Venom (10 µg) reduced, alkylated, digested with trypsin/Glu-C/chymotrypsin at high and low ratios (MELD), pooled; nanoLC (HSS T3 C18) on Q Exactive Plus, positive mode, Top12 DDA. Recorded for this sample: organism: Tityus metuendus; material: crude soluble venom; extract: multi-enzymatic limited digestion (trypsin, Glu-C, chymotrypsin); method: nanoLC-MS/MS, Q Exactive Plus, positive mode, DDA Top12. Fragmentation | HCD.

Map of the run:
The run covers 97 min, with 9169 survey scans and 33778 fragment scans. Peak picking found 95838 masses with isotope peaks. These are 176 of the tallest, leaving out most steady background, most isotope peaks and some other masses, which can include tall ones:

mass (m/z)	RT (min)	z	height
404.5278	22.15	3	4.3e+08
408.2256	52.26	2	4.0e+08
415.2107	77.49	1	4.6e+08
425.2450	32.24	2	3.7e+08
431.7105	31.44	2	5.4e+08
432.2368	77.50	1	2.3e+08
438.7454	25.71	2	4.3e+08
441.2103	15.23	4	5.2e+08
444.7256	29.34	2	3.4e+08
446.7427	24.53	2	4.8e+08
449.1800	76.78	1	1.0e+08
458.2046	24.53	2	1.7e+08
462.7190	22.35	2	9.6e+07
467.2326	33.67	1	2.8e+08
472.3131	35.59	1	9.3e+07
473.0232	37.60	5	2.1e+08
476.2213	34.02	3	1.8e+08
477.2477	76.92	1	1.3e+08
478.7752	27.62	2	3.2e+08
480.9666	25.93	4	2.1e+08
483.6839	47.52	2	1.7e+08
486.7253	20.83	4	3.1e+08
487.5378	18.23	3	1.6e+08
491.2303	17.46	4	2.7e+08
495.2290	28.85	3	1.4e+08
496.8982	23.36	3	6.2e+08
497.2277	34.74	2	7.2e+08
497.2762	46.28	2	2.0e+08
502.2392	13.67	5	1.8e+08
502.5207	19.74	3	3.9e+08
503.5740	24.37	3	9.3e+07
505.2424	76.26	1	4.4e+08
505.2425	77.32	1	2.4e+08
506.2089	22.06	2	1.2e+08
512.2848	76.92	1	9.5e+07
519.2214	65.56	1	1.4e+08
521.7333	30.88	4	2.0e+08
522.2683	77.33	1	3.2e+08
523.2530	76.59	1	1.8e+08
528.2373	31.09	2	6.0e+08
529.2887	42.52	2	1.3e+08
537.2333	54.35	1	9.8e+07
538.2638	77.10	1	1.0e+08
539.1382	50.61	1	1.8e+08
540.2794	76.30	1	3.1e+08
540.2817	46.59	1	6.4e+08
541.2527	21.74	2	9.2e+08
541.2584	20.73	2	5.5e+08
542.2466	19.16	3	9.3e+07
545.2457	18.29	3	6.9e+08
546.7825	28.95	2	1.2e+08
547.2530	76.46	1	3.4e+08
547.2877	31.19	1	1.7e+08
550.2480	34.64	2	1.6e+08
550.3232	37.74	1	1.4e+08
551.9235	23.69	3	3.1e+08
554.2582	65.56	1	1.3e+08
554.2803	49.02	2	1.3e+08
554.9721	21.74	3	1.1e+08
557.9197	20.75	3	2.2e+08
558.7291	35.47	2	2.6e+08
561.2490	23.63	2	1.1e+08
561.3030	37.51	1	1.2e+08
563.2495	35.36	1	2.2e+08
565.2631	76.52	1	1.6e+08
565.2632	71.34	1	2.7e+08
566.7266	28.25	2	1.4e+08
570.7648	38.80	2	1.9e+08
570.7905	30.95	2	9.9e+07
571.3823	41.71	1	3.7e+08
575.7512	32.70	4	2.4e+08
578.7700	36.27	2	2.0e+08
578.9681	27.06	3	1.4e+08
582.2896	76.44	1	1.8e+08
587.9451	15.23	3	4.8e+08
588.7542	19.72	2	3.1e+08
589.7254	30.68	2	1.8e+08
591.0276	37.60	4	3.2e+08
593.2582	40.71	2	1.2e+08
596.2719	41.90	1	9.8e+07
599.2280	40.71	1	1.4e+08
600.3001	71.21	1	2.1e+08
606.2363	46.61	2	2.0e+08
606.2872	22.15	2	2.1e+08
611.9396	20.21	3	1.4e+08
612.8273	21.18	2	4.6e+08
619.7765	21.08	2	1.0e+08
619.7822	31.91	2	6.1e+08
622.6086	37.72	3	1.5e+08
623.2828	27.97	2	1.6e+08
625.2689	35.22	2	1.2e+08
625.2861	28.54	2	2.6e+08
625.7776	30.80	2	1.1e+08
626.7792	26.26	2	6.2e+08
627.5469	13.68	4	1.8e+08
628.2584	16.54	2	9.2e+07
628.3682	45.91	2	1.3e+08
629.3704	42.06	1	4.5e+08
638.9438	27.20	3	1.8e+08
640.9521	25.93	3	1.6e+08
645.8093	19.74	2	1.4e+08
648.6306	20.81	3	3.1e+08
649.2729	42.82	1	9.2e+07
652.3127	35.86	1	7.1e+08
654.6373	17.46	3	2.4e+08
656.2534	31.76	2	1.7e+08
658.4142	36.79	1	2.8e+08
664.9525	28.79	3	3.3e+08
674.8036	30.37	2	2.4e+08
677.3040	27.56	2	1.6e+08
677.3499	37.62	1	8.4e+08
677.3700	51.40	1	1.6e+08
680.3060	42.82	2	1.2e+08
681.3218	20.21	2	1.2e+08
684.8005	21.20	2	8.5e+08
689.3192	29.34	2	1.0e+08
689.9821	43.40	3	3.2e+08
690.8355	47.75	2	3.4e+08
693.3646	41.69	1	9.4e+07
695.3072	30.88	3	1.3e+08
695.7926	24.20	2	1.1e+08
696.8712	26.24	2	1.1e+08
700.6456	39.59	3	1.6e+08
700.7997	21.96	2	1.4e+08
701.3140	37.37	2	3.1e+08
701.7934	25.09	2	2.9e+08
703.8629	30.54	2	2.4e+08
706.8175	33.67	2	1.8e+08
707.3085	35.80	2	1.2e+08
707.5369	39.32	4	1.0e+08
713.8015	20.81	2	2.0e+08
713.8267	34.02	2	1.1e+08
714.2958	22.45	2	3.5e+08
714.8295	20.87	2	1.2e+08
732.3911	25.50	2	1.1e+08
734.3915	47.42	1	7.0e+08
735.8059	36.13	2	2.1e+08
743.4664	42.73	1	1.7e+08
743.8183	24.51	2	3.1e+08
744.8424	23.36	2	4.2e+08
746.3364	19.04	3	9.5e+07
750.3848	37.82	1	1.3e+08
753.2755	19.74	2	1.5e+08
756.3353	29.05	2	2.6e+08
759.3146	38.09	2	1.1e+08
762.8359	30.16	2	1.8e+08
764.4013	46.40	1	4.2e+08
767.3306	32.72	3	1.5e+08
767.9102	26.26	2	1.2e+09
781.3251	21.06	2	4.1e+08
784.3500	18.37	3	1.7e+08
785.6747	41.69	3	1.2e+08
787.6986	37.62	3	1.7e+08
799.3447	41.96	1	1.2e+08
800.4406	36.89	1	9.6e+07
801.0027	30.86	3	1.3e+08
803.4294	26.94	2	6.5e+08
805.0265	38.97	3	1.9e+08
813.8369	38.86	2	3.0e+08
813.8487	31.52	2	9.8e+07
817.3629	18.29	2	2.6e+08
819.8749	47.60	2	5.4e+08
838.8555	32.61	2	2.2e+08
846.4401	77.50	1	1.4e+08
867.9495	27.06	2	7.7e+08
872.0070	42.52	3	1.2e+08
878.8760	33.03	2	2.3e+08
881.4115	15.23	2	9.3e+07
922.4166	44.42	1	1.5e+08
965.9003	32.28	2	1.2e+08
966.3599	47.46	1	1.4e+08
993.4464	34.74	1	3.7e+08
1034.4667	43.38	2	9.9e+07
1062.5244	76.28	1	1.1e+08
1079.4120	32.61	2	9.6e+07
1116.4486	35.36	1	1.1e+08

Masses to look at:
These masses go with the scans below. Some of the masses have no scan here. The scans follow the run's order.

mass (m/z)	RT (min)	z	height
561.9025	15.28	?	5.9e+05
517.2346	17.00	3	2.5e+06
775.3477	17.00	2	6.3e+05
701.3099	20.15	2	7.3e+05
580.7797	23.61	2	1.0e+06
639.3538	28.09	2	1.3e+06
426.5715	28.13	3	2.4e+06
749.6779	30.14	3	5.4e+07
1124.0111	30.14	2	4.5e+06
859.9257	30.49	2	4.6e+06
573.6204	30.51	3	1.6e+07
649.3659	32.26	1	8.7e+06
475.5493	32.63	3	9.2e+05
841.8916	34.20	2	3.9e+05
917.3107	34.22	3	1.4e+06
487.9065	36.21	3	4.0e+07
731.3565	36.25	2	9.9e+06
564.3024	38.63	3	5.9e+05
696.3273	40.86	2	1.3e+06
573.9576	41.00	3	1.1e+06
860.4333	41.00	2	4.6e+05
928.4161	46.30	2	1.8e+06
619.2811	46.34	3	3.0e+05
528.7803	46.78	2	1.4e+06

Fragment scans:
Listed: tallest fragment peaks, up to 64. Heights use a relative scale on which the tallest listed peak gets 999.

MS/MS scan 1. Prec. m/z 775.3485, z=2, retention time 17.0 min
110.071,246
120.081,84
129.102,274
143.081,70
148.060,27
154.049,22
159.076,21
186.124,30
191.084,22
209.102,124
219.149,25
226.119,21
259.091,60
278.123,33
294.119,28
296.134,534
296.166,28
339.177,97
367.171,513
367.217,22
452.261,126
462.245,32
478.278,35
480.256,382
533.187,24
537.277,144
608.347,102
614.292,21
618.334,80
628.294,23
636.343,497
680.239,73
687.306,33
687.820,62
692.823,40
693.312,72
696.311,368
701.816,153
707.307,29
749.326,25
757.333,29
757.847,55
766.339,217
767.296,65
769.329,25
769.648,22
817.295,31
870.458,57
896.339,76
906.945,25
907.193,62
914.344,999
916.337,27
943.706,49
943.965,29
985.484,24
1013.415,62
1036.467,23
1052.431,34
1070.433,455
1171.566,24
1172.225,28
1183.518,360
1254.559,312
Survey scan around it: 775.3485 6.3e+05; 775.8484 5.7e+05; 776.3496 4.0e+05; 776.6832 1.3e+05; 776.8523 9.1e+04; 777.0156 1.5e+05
Matches:
#1 TGHALGVPHDGSGSEE [99%]
Annotation: 110.071 = immonium H, 148.060 = y1, 159.076 = b2, 209.102 = internal-HA, 259.091 = y2-H2O, 278.123 = b3-H2O, 296.134 = b3, 339.177 = a4, 367.171 = b4, 452.261 = a5, 462.245 = b5-H2O, 480.256 = b5, 537.277 = b6, 608.347 = a7, 618.334 = b7-H2O, 628.294 = b14-H2O++, 636.343 = b7, 680.239 = y7, 687.306 = y14-H2O++, 696.311 = y14++, 701.816 = b15++, 766.339 = p-H2O++, 817.295 = y8, 870.458 = b9, 896.339 = y9-H2O, 914.344 = y9, 985.484 = b10, 1013.415 = y10, 1052.431 = y11-H2O, 1070.433 = y11, 1183.518 = y12, 1254.559 = y13

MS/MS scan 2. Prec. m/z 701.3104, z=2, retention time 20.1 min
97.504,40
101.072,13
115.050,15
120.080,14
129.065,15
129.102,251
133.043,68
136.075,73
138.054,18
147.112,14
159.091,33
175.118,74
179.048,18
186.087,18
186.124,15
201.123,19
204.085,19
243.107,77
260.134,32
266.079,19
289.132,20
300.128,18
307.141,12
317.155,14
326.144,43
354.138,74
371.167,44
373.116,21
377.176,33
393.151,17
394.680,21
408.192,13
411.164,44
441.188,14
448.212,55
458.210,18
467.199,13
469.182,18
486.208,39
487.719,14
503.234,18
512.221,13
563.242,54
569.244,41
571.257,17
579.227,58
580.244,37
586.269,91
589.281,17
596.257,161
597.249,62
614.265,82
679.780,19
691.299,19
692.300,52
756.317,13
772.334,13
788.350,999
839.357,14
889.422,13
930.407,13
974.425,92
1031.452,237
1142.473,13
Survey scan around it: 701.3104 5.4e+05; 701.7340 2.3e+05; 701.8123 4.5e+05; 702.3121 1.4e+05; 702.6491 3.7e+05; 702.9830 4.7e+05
Matches:
#1 GAGGQGWPQDASDR [99%]
Annotation: 101.072 = a2, 115.050 = internal-GG, 129.065 = b2, 159.091 = immonium W, 175.118 = y1, 186.087 = b3, 243.107 = b4, 300.128 = internal-GGQG, 354.138 = b5-NH3, 371.167 = b5, 377.176 = y3, 394.680 = y7++, 411.164 = b6-NH3, 448.212 = y4, 487.719 = y8++, 563.242 = y5, 571.257 = y10-H2O++, 586.269 = a7, 596.257 = b7-H2O, 614.265 = b7, 691.299 = y6, 692.300 = p-H2O++, 788.350 = y7, 974.425 = y8, 1031.452 = y9, 1142.473 = y10-NH3

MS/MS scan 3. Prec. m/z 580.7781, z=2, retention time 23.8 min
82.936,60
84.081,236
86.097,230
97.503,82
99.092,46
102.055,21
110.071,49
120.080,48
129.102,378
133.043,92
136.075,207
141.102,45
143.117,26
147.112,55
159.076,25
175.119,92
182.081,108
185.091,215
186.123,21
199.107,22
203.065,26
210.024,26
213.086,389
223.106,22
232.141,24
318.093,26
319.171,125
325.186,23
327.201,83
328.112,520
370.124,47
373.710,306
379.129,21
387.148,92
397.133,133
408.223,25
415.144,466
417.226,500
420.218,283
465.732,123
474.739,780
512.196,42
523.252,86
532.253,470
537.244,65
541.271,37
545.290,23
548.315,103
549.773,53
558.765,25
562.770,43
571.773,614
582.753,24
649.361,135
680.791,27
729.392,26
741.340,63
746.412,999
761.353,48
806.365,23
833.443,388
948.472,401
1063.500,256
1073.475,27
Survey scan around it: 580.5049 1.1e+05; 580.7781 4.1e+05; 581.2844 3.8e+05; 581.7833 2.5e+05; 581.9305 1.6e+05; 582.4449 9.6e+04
Matches:
#1 PDDSPTKTSGR [98%]
Annotation: 84.081 = immonium K-NH3, 175.119 = y1, 185.091 = a2, 199.107 = internal-PT, 203.065 = internal-DS, 213.086 = b2, 232.141 = y2, 318.093 = internal-DDS, 319.171 = y3, 325.186 = y6++, 327.201 = internal-PTK, 328.112 = b3, 373.710 = y7++, 387.148 = a4, 397.133 = b4-H2O, 408.223 = y8-H2O++, 415.144 = b4, 417.226 = y8++, 420.218 = y4, 465.732 = y9-H2O++, 474.739 = y9++, 512.196 = b5, 523.252 = y10-H2O++, 532.253 = y10++, 548.315 = y5, 571.773 = p-H2O++, 649.361 = y6, 729.392 = y7-NH3, 741.340 = b7, 746.412 = y7, 833.443 = y8, 948.472 = y9, 1063.500 = y10

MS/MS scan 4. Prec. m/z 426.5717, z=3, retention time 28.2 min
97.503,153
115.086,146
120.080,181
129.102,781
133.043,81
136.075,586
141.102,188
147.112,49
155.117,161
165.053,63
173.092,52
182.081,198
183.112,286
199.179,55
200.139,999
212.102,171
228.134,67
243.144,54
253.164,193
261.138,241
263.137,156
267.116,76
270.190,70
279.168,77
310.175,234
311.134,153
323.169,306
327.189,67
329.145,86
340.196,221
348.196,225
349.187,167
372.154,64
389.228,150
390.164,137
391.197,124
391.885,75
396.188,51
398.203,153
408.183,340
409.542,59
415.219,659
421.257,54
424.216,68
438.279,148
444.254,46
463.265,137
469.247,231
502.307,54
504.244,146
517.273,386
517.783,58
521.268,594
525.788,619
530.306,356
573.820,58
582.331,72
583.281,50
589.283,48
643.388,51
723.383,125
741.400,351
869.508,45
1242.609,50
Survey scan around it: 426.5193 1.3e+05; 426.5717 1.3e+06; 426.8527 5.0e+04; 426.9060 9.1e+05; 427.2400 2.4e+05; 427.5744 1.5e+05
Matches:
#1 NLLRPYPNKY [99%]
Annotation: 136.075 = immonium Y, 182.081 = y1, 200.139 = a2, 228.134 = b2, 261.138 = y4++, 310.175 = y2, 340.196 = internal-PNK, 391.197 = y6++, 424.216 = y3, 469.247 = y7++, 504.244 = y4-NH3, 517.273 = y8-NH3++, 521.268 = y4, 525.788 = y8++, 530.306 = internal-LRPY, 573.820 = y9-NH3++, 582.331 = y9++

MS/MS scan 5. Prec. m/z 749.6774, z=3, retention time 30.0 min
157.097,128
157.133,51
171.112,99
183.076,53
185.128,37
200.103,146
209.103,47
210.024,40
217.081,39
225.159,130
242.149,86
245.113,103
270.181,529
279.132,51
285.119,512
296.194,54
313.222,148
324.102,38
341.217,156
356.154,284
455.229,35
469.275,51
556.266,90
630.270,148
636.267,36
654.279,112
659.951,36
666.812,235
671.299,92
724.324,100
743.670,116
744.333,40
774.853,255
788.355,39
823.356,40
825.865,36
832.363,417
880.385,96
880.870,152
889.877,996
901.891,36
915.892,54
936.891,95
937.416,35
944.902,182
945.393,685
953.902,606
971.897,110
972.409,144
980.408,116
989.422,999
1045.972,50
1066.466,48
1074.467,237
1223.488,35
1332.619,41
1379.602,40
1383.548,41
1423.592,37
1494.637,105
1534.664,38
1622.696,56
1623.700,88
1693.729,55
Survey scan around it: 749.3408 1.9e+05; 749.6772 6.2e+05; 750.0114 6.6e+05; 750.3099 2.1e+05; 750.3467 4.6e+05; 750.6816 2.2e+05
Matches:
#1 VGLAQDDTDYNERVDTVAHE [99%]
Annotation: 157.097 = b2, 157.133 = internal-LA-CO, 171.112 = internal-GL, 185.128 = internal-LA, 200.103 = internal-AQ, 209.103 = internal-AH, 217.081 = internal-DT, 242.149 = internal-GLA, 270.181 = b3, 285.119 = y2, 313.222 = a4, 341.217 = b4, 356.154 = y3, 455.229 = y4, 469.275 = b5, 556.266 = y5, 659.951 = y17+++, 666.812 = y11++, 671.299 = y6, 724.324 = y12++, 743.670 = p-H2O+++, 774.853 = y13++, 823.356 = y14-H2O++, 832.363 = y14++, 880.870 = y15-H2O++, 889.877 = y15++, 944.902 = y16-H2O++, 945.393 = y16-NH3++, 953.902 = y16++, 980.408 = y17-H2O++, 989.422 = y17++, 1045.972 = y18++, 1074.467 = y19++, 1332.619 = y11

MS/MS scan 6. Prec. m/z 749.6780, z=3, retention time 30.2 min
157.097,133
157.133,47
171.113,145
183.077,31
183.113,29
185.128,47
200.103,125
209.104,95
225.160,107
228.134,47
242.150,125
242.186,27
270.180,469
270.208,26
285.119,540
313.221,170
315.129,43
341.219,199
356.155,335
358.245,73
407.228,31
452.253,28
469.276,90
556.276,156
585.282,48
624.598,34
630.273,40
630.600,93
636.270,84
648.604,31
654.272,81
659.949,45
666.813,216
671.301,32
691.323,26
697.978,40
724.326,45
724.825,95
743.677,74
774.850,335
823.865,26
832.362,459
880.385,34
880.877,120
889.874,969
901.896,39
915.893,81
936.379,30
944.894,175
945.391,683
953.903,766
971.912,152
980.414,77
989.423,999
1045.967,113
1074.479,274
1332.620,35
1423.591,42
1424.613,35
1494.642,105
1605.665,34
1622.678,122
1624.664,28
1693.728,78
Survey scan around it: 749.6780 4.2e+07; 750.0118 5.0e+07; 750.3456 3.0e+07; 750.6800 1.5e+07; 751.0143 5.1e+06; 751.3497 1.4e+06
Same precursor as scan 5 and at about the same time. Recurring here: scan 5's y13++, y14++, y15++, y16++, y17++, y17+++, y18++ and y19++.
Matches:
#1 VGLAQDDTDYNERVDTVAHE [99%]
Annotation: 157.097 = b2, 157.133 = internal-LA-CO, 171.113 = internal-GL, 185.128 = internal-LA, 200.103 = internal-AQ, 209.104 = internal-AH, 242.150 = internal-GLA, 242.186 = a3, 270.180 = b3, 285.119 = y2, 313.221 = a4, 315.129 = internal-AQD, 341.219 = b4, 356.155 = y3, 452.253 = b5-NH3, 469.276 = b5, 556.276 = y5, 585.282 = y10++, 659.949 = y17+++, 666.813 = y11++, 671.301 = y6, 724.326 = y12++, 743.677 = p-H2O+++, 774.850 = y13++, 832.362 = y14++, 880.877 = y15-H2O++, 889.874 = y15++, 944.894 = y16-H2O++, 945.391 = y16-NH3++, 953.903 = y16++, 980.414 = y17-H2O++, 989.423 = y17++, 1045.967 = y18++, 1074.479 = y19++, 1332.620 = y11

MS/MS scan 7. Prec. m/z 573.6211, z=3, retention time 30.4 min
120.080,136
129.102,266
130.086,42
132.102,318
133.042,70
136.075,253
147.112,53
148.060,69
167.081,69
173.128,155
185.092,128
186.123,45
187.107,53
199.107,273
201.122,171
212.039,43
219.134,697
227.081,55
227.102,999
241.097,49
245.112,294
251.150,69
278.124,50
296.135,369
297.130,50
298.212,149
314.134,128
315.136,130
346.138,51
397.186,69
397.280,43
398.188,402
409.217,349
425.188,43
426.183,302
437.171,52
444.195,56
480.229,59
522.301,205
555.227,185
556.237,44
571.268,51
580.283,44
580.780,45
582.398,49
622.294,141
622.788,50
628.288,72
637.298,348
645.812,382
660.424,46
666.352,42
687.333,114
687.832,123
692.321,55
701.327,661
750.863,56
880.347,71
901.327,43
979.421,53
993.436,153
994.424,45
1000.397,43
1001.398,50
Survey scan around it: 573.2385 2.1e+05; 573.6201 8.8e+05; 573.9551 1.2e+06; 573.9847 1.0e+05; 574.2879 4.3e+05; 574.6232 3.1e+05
Matches:
#1 SAHLLGSPHDGSNQVSL [99%]
Annotation: 132.102 = y1, 201.122 = y2-H2O, 219.134 = y2, 278.124 = b3-H2O, 296.135 = b3, 409.217 = b4, 522.301 = b5, 571.268 = b12-H2O++, 580.283 = b12++, 580.780 = b12++ isotope, 628.288 = b13-H2O++, 637.298 = b13++, 666.352 = b7, 687.333 = y7-NH3, 692.321 = b14-H2O++, 701.327 = b14++, 750.863 = b15++

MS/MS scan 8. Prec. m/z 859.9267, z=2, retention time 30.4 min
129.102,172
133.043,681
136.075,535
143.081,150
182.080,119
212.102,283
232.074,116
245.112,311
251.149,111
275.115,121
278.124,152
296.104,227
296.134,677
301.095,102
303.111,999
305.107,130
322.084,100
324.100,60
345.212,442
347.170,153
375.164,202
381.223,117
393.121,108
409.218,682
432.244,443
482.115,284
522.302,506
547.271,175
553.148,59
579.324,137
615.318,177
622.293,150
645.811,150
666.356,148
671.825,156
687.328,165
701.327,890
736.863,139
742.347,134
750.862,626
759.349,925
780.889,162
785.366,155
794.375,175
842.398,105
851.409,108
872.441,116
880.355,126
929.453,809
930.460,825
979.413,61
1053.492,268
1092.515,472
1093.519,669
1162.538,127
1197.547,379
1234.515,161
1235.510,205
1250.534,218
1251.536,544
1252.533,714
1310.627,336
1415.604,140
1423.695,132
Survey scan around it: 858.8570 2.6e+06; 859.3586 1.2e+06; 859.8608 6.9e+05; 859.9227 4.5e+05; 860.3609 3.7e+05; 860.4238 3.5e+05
The same neutral mass as scan 7, in a different charge state and at about the same time. The peaks in common include that scan's b3, b4, b5, b7, b14++ and b15++.
Matches:
#1 SAHLLGSPHDGSNQVSL [99%]
Annotation: 278.124 = b3-H2O, 296.134 = b3, 381.223 = a4, 409.218 = b4, 522.302 = b5, 579.324 = b6, 666.356 = b7, 687.328 = y7-NH3, 701.327 = b14++, 742.347 = b15-NH3++, 750.862 = b15++, 780.889 = y15++, 785.366 = b16-H2O++, 794.375 = b16++, 851.409 = p-NH3++, 1053.492 = y10, 1197.547 = y12, 1310.627 = y13

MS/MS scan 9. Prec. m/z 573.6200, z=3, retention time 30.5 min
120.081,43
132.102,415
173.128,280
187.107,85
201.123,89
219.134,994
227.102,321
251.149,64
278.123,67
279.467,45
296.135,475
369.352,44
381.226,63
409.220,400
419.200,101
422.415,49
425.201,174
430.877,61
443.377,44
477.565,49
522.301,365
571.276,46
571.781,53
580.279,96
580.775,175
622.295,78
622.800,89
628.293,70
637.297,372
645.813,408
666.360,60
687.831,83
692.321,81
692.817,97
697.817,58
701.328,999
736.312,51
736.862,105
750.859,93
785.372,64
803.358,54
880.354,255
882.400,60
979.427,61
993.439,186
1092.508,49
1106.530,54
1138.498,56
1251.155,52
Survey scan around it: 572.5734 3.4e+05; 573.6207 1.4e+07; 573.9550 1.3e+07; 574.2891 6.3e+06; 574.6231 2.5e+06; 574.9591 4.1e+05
Same neutral mass as scan 8, at another charge and at about the same time. The peaks in common include scan 8's b3, b4, b5, b7, b14++ and b15++.
Matches:
#1 SAHLLGSPHDGSNQVSL [99%]
Annotation: 132.102 = y1, 187.107 = internal-VS, 201.123 = y2-H2O, 219.134 = y2, 251.149 = internal-HL, 278.123 = b3-H2O, 296.135 = b3, 381.226 = a4, 409.220 = b4, 522.301 = b5, 571.276 = b12-H2O++, 571.781 = b12-H2O++ isotope, 580.279 = b12++, 628.293 = b13-H2O++, 637.297 = b13++, 666.360 = b7, 692.321 = b14-H2O++, 692.817 = b14-NH3++, 701.328 = b14++, 750.859 = b15++, 785.372 = b16-H2O++

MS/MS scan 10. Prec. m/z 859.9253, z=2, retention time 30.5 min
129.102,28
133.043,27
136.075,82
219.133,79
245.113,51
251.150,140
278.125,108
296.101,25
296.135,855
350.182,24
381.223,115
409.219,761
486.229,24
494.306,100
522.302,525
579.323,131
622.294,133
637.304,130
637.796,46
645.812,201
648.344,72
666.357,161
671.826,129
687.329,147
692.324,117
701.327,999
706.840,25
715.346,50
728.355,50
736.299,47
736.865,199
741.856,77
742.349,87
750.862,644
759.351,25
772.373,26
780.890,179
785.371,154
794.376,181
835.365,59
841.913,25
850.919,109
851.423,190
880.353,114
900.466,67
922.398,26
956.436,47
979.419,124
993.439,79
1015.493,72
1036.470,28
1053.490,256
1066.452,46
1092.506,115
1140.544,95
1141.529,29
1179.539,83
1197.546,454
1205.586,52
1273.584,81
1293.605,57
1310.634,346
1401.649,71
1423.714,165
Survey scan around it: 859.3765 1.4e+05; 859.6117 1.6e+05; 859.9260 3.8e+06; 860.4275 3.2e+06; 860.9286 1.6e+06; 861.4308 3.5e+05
Same neutral mass as scan 9, in a different charge state and at about the same time. Recurring here: that scan's b3, b4, b5, b7, b13++, b14++, b15++ and y2.
Matches:
#1 SAHLLGSPHDGSNQVSL [99%]
Annotation: 219.133 = y2, 251.150 = internal-HL, 278.125 = b3-H2O, 296.135 = b3, 381.223 = a4, 409.219 = b4, 494.306 = a5, 522.302 = b5, 579.323 = b6, 637.304 = b13++, 648.344 = b7-H2O, 666.357 = b7, 687.329 = y7-NH3, 692.324 = b14-H2O++, 701.327 = b14++, 741.856 = b15-H2O++, 742.349 = b15-NH3++, 750.862 = b15++, 772.373 = y15-NH3++, 780.890 = y15++, 785.371 = b16-H2O++, 794.376 = b16++, 850.919 = p-H2O++, 851.423 = p-H2O++ isotope, 900.466 = b9, 956.436 = y9, 1015.493 = b10, 1036.470 = y10-NH3, 1053.490 = y10, 1141.529 = b12-H2O, 1179.539 = y12-H2O, 1197.546 = y12, 1273.584 = b13, 1293.605 = y13-NH3, 1310.634 = y13, 1401.649 = b14, 1423.714 = y14

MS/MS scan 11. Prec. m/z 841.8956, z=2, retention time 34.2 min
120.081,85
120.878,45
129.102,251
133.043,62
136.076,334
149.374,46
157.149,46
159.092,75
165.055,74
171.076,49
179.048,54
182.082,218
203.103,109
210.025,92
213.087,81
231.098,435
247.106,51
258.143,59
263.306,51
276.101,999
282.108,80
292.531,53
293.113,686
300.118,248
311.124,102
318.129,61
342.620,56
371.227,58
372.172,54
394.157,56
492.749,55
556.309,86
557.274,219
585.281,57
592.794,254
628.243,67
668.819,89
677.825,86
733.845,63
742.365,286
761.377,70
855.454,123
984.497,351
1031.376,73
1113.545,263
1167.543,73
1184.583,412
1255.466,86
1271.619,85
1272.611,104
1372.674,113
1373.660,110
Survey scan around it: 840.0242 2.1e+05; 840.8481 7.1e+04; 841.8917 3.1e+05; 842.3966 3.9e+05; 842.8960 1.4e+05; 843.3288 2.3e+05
Matches:
#1 KELNAGELEEASTEY [99%]
Annotation: 136.076 = immonium Y, 182.082 = y1, 203.103 = internal-TE-CO, 213.087 = internal-TE-H2O, 231.098 = internal-TE, 258.143 = b2, 293.113 = y2-H2O, 300.118 = internal-STE-H2O, 311.124 = y2, 318.129 = internal-STE, 371.227 = b3, 394.157 = y3-H2O, 492.749 = b9++, 556.309 = b5, 557.274 = b10++, 592.794 = b11++, 677.825 = b13-H2O++, 742.365 = b7, 855.454 = b8, 984.497 = b9, 1113.545 = b10, 1167.543 = b11-NH3, 1184.583 = b11, 1271.619 = b12, 1372.674 = b13

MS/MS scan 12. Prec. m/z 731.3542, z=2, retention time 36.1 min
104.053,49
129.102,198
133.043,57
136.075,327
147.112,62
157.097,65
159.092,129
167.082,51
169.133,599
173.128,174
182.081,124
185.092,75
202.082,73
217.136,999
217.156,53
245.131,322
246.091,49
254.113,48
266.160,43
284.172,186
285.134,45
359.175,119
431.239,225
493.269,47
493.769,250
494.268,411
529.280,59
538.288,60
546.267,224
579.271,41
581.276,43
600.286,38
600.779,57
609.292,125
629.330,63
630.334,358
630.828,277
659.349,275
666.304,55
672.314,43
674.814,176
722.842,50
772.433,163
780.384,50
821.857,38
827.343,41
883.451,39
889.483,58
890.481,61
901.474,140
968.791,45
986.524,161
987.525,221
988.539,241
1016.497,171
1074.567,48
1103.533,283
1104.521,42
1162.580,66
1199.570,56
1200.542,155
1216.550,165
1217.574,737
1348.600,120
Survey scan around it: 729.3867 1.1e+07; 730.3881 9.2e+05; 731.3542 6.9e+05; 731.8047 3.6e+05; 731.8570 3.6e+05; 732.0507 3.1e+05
Matches:
#1 IMNSDEIIDFHK [99%]
Annotation: 104.053 = immonium M, 129.102 = y1-H2O, 147.112 = y1, 202.082 = internal-NS, 217.136 = a2, 245.131 = b2, 246.091 = internal-MN, 266.160 = y2-H2O, 284.172 = y2, 285.134 = internal-FH, 359.175 = b3, 431.239 = y3, 546.267 = y4, 600.286 = y10-H2O++, 600.779 = y10-NH3++, 609.292 = y10++, 659.349 = y5, 666.304 = y11-NH3++, 674.814 = y11++, 722.842 = p-NH3++, 772.433 = y6, 901.474 = y7, 1016.497 = y8, 1103.533 = y9, 1199.570 = y10-H2O, 1200.542 = y10-NH3, 1217.574 = y10, 1348.600 = y11

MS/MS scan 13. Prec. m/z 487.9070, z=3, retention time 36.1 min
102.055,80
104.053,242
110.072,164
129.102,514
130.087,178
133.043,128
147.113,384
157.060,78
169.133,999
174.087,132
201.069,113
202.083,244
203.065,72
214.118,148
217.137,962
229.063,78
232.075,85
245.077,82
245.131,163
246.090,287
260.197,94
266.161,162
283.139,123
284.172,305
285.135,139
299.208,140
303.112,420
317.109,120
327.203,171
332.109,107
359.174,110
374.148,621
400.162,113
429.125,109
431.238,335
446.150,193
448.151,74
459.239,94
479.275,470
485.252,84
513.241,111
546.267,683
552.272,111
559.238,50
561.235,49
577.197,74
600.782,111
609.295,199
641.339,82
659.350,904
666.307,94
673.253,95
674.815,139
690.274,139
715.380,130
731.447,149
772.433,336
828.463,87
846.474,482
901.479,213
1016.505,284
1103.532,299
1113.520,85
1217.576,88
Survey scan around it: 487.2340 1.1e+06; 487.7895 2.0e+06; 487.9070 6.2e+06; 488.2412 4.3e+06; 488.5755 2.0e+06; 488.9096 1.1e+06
Same neutral mass as scan 12, at another charge and at about the same time. Shared peaks include that scan's y5, y6, y7, y8, y9, y10, y10++ and y11++.
Matches:
#1 IMNSDEIIDFHK [99%]
Annotation: 102.055 = immonium E, 104.053 = immonium M, 110.072 = immonium H, 129.102 = y1-H2O, 130.087 = y1-NH3, 147.113 = y1, 174.087 = internal-NS-CO, 202.083 = internal-NS, 203.065 = internal-SD, 217.137 = a2, 245.077 = internal-DE, 245.131 = b2, 246.090 = internal-MN, 266.161 = y2-H2O, 284.172 = y2, 285.135 = internal-FH, 317.109 = internal-NSD, 332.109 = internal-SDE, 359.174 = b3, 400.162 = internal-DFH, 431.238 = y3, 446.150 = internal-NSDE, 448.151 = internal-MNSD, 546.267 = y4, 552.272 = y9++, 561.235 = b5, 600.782 = y10-NH3++, 609.295 = y10++, 641.339 = y5-H2O, 659.350 = y5, 666.307 = y11-NH3++, 673.253 = b6-NH3, 674.815 = y11++, 690.274 = b6, 772.433 = y6, 901.479 = y7, 1016.505 = y8, 1103.532 = y9, 1217.576 = y10

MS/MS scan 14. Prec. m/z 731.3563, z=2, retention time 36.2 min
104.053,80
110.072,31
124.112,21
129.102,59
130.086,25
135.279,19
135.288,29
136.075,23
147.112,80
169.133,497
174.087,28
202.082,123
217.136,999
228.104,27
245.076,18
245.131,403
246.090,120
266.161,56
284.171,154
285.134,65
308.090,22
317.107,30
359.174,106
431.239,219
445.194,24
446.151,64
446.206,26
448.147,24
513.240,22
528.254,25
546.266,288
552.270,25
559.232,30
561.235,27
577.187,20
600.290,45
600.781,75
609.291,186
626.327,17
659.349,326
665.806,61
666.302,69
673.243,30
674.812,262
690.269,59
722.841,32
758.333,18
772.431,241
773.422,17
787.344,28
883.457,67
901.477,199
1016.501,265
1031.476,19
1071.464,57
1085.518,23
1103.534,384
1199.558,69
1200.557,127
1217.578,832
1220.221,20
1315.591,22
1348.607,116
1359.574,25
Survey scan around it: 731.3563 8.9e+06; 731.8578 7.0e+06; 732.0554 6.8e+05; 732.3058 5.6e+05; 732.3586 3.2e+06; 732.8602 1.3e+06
The same neutral mass as scan 13, in a different charge state and at about the same time. Recurring here: scan 13's y6, y7, y8, y9, y9++, y10, y10++ and y11++.
Matches:
#1 IMNSDEIIDFHK [99%]
Annotation: 104.053 = immonium M, 110.072 = immonium H, 129.102 = y1-H2O, 130.086 = y1-NH3, 147.112 = y1, 174.087 = internal-NS-CO, 202.082 = internal-NS, 217.136 = a2, 245.076 = internal-DE, 245.131 = b2, 246.090 = internal-MN, 266.161 = y2-H2O, 284.171 = y2, 285.134 = internal-FH, 317.107 = internal-NSD, 359.174 = b3, 431.239 = y3, 445.194 = internal-SDEI, 446.151 = internal-NSDE, 446.206 = b4, 448.147 = internal-MNSD, 513.240 = internal-IDFH, 528.254 = y4-H2O, 546.266 = y4, 552.270 = y9++, 561.235 = b5, 600.290 = y10-H2O++, 600.781 = y10-NH3++, 609.291 = y10++, 659.349 = y5, 665.806 = y11-H2O++, 666.302 = y11-NH3++, 673.243 = b6-NH3, 674.812 = y11++, 690.269 = b6, 722.841 = p-NH3++, 772.431 = y6, 883.457 = y7-H2O, 901.477 = y7, 1016.501 = y8, 1031.476 = b9, 1085.518 = y9-H2O, 1103.534 = y9, 1199.558 = y10-H2O, 1200.557 = y10-NH3, 1217.578 = y10, 1315.591 = b11, 1348.607 = y11

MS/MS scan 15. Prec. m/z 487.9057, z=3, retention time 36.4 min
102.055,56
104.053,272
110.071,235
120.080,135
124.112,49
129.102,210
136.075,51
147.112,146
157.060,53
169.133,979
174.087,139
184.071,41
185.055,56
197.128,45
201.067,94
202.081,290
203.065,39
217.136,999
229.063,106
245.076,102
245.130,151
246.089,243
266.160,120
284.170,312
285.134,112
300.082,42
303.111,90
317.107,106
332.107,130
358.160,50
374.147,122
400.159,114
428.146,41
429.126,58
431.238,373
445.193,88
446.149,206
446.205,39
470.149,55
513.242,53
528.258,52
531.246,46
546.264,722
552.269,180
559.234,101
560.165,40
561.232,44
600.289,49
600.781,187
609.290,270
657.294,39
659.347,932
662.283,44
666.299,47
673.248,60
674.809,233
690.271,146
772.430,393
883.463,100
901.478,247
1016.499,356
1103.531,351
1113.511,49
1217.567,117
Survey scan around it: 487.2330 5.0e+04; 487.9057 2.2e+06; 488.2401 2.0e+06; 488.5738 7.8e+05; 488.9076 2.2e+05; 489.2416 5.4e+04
The same neutral mass as scan 12, in a different charge state and at about the same time. The peaks in common include that scan's y5, y6, y7, y8, y9, y10, y10++ and y11++.
Matches:
#1 IMNSDEIIDFHK [99%]
Annotation: 102.055 = immonium E, 104.053 = immonium M, 110.071 = immonium H, 120.080 = immonium F, 129.102 = y1-H2O, 147.112 = y1, 174.087 = internal-NS-CO, 184.071 = internal-NS-H2O, 185.055 = internal-SD-H2O, 202.081 = internal-NS, 203.065 = internal-SD, 217.136 = a2, 245.076 = internal-DE, 245.130 = b2, 246.089 = internal-MN, 266.160 = y2-H2O, 284.170 = y2, 285.134 = internal-FH, 317.107 = internal-NSD, 332.107 = internal-SDE, 358.160 = internal-DEI, 400.159 = internal-DFH, 431.238 = y3, 445.193 = internal-SDEI, 446.149 = internal-NSDE, 446.205 = b4, 513.242 = internal-IDFH, 528.258 = y4-H2O, 546.264 = y4, 552.269 = y9++, 561.232 = b5, 600.289 = y10-H2O++, 600.781 = y10-NH3++, 609.290 = y10++, 659.347 = y5, 666.299 = y11-NH3++, 673.248 = b6-NH3, 674.809 = y11++, 690.271 = b6, 772.430 = y6, 883.463 = y7-H2O, 901.478 = y7, 1016.499 = y8, 1103.531 = y9, 1217.567 = y10

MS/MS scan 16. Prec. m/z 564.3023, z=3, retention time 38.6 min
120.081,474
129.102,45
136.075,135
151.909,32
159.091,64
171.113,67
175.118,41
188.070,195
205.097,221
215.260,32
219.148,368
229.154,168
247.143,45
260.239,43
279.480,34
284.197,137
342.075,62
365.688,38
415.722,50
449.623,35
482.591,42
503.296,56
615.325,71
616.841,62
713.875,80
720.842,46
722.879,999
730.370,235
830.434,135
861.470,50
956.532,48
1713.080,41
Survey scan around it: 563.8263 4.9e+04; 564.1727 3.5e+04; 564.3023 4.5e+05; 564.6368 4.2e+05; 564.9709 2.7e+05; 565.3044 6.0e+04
Matches:
#1 VFPDRFVPTETINR [90%]
Annotation: 120.081 = immonium F, 175.118 = y1, 219.148 = a2, 247.143 = b2, 415.722 = y7++, 503.296 = y4, 615.325 = b5, 616.841 = y10++, 713.875 = y12-H2O++, 722.879 = y12++, 830.434 = y7, 861.470 = b7

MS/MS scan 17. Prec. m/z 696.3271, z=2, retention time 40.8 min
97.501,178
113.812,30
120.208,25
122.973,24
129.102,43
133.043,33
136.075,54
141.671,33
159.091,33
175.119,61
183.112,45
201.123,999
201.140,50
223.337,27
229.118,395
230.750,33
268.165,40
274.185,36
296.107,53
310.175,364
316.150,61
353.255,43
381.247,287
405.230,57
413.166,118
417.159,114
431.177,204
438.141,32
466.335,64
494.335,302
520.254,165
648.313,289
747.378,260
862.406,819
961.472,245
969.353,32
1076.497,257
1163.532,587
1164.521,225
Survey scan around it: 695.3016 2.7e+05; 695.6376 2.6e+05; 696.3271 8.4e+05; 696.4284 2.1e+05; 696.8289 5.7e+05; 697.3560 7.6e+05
Matches:
#1 DLSDVDVQDMVR [99%]
Annotation: 175.119 = y1, 201.123 = a2, 229.118 = b2, 274.185 = y2, 316.150 = b3, 405.230 = y3, 413.166 = b4-H2O, 417.159 = internal-SDVD, 431.177 = b4, 520.254 = y4, 648.313 = y5, 747.378 = y6, 862.406 = y7, 961.472 = y8, 1076.497 = y9, 1163.532 = y10

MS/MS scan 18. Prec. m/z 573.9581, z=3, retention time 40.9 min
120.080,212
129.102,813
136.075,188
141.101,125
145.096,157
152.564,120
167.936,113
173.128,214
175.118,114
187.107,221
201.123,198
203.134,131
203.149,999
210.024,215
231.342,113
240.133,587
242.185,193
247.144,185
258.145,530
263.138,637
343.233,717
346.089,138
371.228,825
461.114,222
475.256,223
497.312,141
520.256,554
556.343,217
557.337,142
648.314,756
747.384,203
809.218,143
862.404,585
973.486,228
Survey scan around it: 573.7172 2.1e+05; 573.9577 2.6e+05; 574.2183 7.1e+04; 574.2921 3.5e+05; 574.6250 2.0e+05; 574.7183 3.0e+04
Compared with scan 17, the neutral mass is about 328.21 Da heavier. The peaks in common include that scan's y1, y4, y5, y6 and y7. Shifted by that mass: scan 17's b2 to 557.337 (b5 here).
Matches:
#1 SIKDLSDVDVQDMVR [99%]
Annotation: 173.128 = a2, 175.118 = y1, 201.123 = b2, 520.256 = y4, 557.337 = b5, 648.314 = y5, 747.384 = y6, 862.404 = y7, 973.486 = b9

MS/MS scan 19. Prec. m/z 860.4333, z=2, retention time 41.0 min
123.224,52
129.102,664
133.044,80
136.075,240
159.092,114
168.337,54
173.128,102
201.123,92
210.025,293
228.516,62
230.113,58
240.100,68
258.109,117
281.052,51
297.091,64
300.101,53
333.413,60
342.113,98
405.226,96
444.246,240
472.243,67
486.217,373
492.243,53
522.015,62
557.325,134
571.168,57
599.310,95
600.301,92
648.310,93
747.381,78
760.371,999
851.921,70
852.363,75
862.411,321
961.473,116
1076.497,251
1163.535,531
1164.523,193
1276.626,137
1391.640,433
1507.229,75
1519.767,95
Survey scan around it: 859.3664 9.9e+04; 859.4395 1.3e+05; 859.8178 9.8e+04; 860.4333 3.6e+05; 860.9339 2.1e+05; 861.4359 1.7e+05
Same neutral mass as scan 18, in a different charge state and at about the same time. Recurring here: that scan's b2, b5, y5, y6 and y7.
Matches:
#1 SIKDLSDVDVQDMVR [99%]
Annotation: 173.128 = a2, 201.123 = b2, 405.226 = y3, 444.246 = b4, 472.243 = y8-H2O++, 557.325 = b5, 648.310 = y5, 747.381 = y6, 760.371 = y13++, 851.921 = p-NH3++, 862.411 = y7, 961.473 = y8, 1076.497 = y9, 1163.535 = y10, 1276.626 = y11, 1391.640 = y12

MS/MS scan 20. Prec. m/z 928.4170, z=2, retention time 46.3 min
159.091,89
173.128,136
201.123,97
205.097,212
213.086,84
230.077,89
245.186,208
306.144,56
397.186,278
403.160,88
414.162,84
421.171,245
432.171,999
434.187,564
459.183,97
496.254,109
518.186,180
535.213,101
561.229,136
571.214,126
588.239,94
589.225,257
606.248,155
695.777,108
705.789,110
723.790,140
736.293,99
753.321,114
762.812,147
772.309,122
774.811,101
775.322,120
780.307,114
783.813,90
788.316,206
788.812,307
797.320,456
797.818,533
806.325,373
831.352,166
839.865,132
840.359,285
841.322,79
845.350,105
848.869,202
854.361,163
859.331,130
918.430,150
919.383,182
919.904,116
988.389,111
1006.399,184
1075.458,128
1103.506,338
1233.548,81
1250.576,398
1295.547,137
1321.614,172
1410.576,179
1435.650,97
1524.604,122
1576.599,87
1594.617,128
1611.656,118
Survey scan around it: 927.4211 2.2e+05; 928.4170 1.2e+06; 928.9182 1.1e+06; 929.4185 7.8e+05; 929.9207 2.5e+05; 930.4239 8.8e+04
Matches:
#1 FGTDNAFGQHGYDNSLL [99%]
Annotation: 173.128 = internal-SL-CO, 201.123 = internal-SL, 205.097 = b2, 230.077 = internal-DN, 245.186 = y2, 306.144 = b3, 403.160 = b4-H2O, 421.171 = b4, 518.186 = b5-NH3, 535.213 = b5, 588.239 = b6-H2O, 589.225 = b6-NH3, 606.248 = b6, 705.789 = b13++, 736.293 = b7-NH3, 753.321 = b7, 762.812 = b14++, 797.320 = b15-H2O++, 797.818 = b15-NH3++, 806.325 = b15++, 854.361 = b16-NH3++, 918.430 = y8, 919.904 = p-NH3++, 1075.458 = b10, 1103.506 = y10, 1233.548 = y11-NH3, 1250.576 = y11, 1295.547 = b12, 1321.614 = y12, 1410.576 = b13, 1435.650 = y13, 1524.604 = b14, 1594.617 = b15-NH3, 1611.656 = b15

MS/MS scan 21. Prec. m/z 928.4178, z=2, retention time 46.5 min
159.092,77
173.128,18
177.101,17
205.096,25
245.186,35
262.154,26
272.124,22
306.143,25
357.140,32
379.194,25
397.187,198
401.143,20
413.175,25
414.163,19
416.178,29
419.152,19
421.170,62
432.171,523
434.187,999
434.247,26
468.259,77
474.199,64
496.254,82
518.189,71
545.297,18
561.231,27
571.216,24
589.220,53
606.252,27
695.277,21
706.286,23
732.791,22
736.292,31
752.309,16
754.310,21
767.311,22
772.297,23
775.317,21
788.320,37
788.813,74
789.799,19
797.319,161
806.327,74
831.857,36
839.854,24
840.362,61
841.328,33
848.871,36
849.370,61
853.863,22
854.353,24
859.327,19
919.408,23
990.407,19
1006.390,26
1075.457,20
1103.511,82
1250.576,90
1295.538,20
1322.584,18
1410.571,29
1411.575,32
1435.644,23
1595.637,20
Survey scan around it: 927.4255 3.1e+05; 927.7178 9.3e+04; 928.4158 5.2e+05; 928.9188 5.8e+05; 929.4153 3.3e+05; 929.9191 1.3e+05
The same precursor as scan 20 and at about the same time. Recurring here: that scan's b10, b12, b13, b15++, y2, y10, y11 and y13.
Matches:
#1 FGTDNAFGQHGYDNSLL [99%]
Annotation: 177.101 = a2, 205.096 = b2, 245.186 = y2, 306.143 = b3, 421.170 = b4, 518.189 = b5-NH3, 589.220 = b6-NH3, 606.252 = b6, 736.292 = b7-NH3, 797.319 = b15-H2O++, 806.327 = b15++, 853.863 = b16-H2O++, 854.353 = b16-NH3++, 919.408 = p-H2O++, 1075.457 = b10, 1103.511 = y10, 1250.576 = y11, 1295.538 = b12, 1410.571 = b13, 1411.575 = b13 isotope, 1435.644 = y13

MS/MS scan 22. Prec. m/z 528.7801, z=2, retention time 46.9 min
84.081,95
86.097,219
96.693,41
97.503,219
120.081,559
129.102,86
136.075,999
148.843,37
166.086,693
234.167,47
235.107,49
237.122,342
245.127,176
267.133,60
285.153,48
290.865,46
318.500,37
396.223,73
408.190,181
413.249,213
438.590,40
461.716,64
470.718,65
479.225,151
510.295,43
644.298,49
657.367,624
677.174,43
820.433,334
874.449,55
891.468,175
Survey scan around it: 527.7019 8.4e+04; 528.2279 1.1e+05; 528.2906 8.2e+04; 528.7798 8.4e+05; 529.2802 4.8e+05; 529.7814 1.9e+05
Matches:
#1 KNAVPFYAF [95%]
Annotation: 84.081 = immonium K-NH3, 120.081 = immonium F, 136.075 = immonium Y, 166.086 = y1, 235.107 = internal-YA, 237.122 = y2, 245.127 = internal-PF, 285.153 = internal-NAV, 396.223 = b4-NH3, 408.190 = internal-PFY, 413.249 = b4, 479.225 = internal-PFYA, 657.367 = b6, 820.433 = b7, 874.449 = b8-NH3, 891.468 = b8

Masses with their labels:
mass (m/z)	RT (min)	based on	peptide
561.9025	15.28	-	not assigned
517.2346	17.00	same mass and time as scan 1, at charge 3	TGHALGVPHDGSGSEE
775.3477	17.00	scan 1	TGHALGVPHDGSGSEE
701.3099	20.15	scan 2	GAGGQGWPQDASDR
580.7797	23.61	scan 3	PDDSPTKTSGR
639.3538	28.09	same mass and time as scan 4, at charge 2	NLLRPYPNKY
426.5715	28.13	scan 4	NLLRPYPNKY
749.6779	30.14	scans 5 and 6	VGLAQDDTDYNERVDTVAHE
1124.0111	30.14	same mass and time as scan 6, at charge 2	VGLAQDDTDYNERVDTVAHE
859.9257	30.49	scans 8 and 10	SAHLLGSPHDGSNQVSL
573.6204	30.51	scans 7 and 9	SAHLLGSPHDGSNQVSL
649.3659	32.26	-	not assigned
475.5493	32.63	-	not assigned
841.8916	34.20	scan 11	KELNAGELEEASTEY
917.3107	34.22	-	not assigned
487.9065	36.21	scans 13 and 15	IMNSDEIIDFHK
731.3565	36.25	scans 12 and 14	IMNSDEIIDFHK
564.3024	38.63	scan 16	VFPDRFVPTETINR
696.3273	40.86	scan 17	DLSDVDVQDMVR
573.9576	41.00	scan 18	SIKDLSDVDVQDMVR
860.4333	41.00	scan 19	SIKDLSDVDVQDMVR
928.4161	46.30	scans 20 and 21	FGTDNAFGQHGYDNSLL
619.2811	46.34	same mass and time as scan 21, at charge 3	FGTDNAFGQHGYDNSLL
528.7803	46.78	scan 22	KNAVPFYAF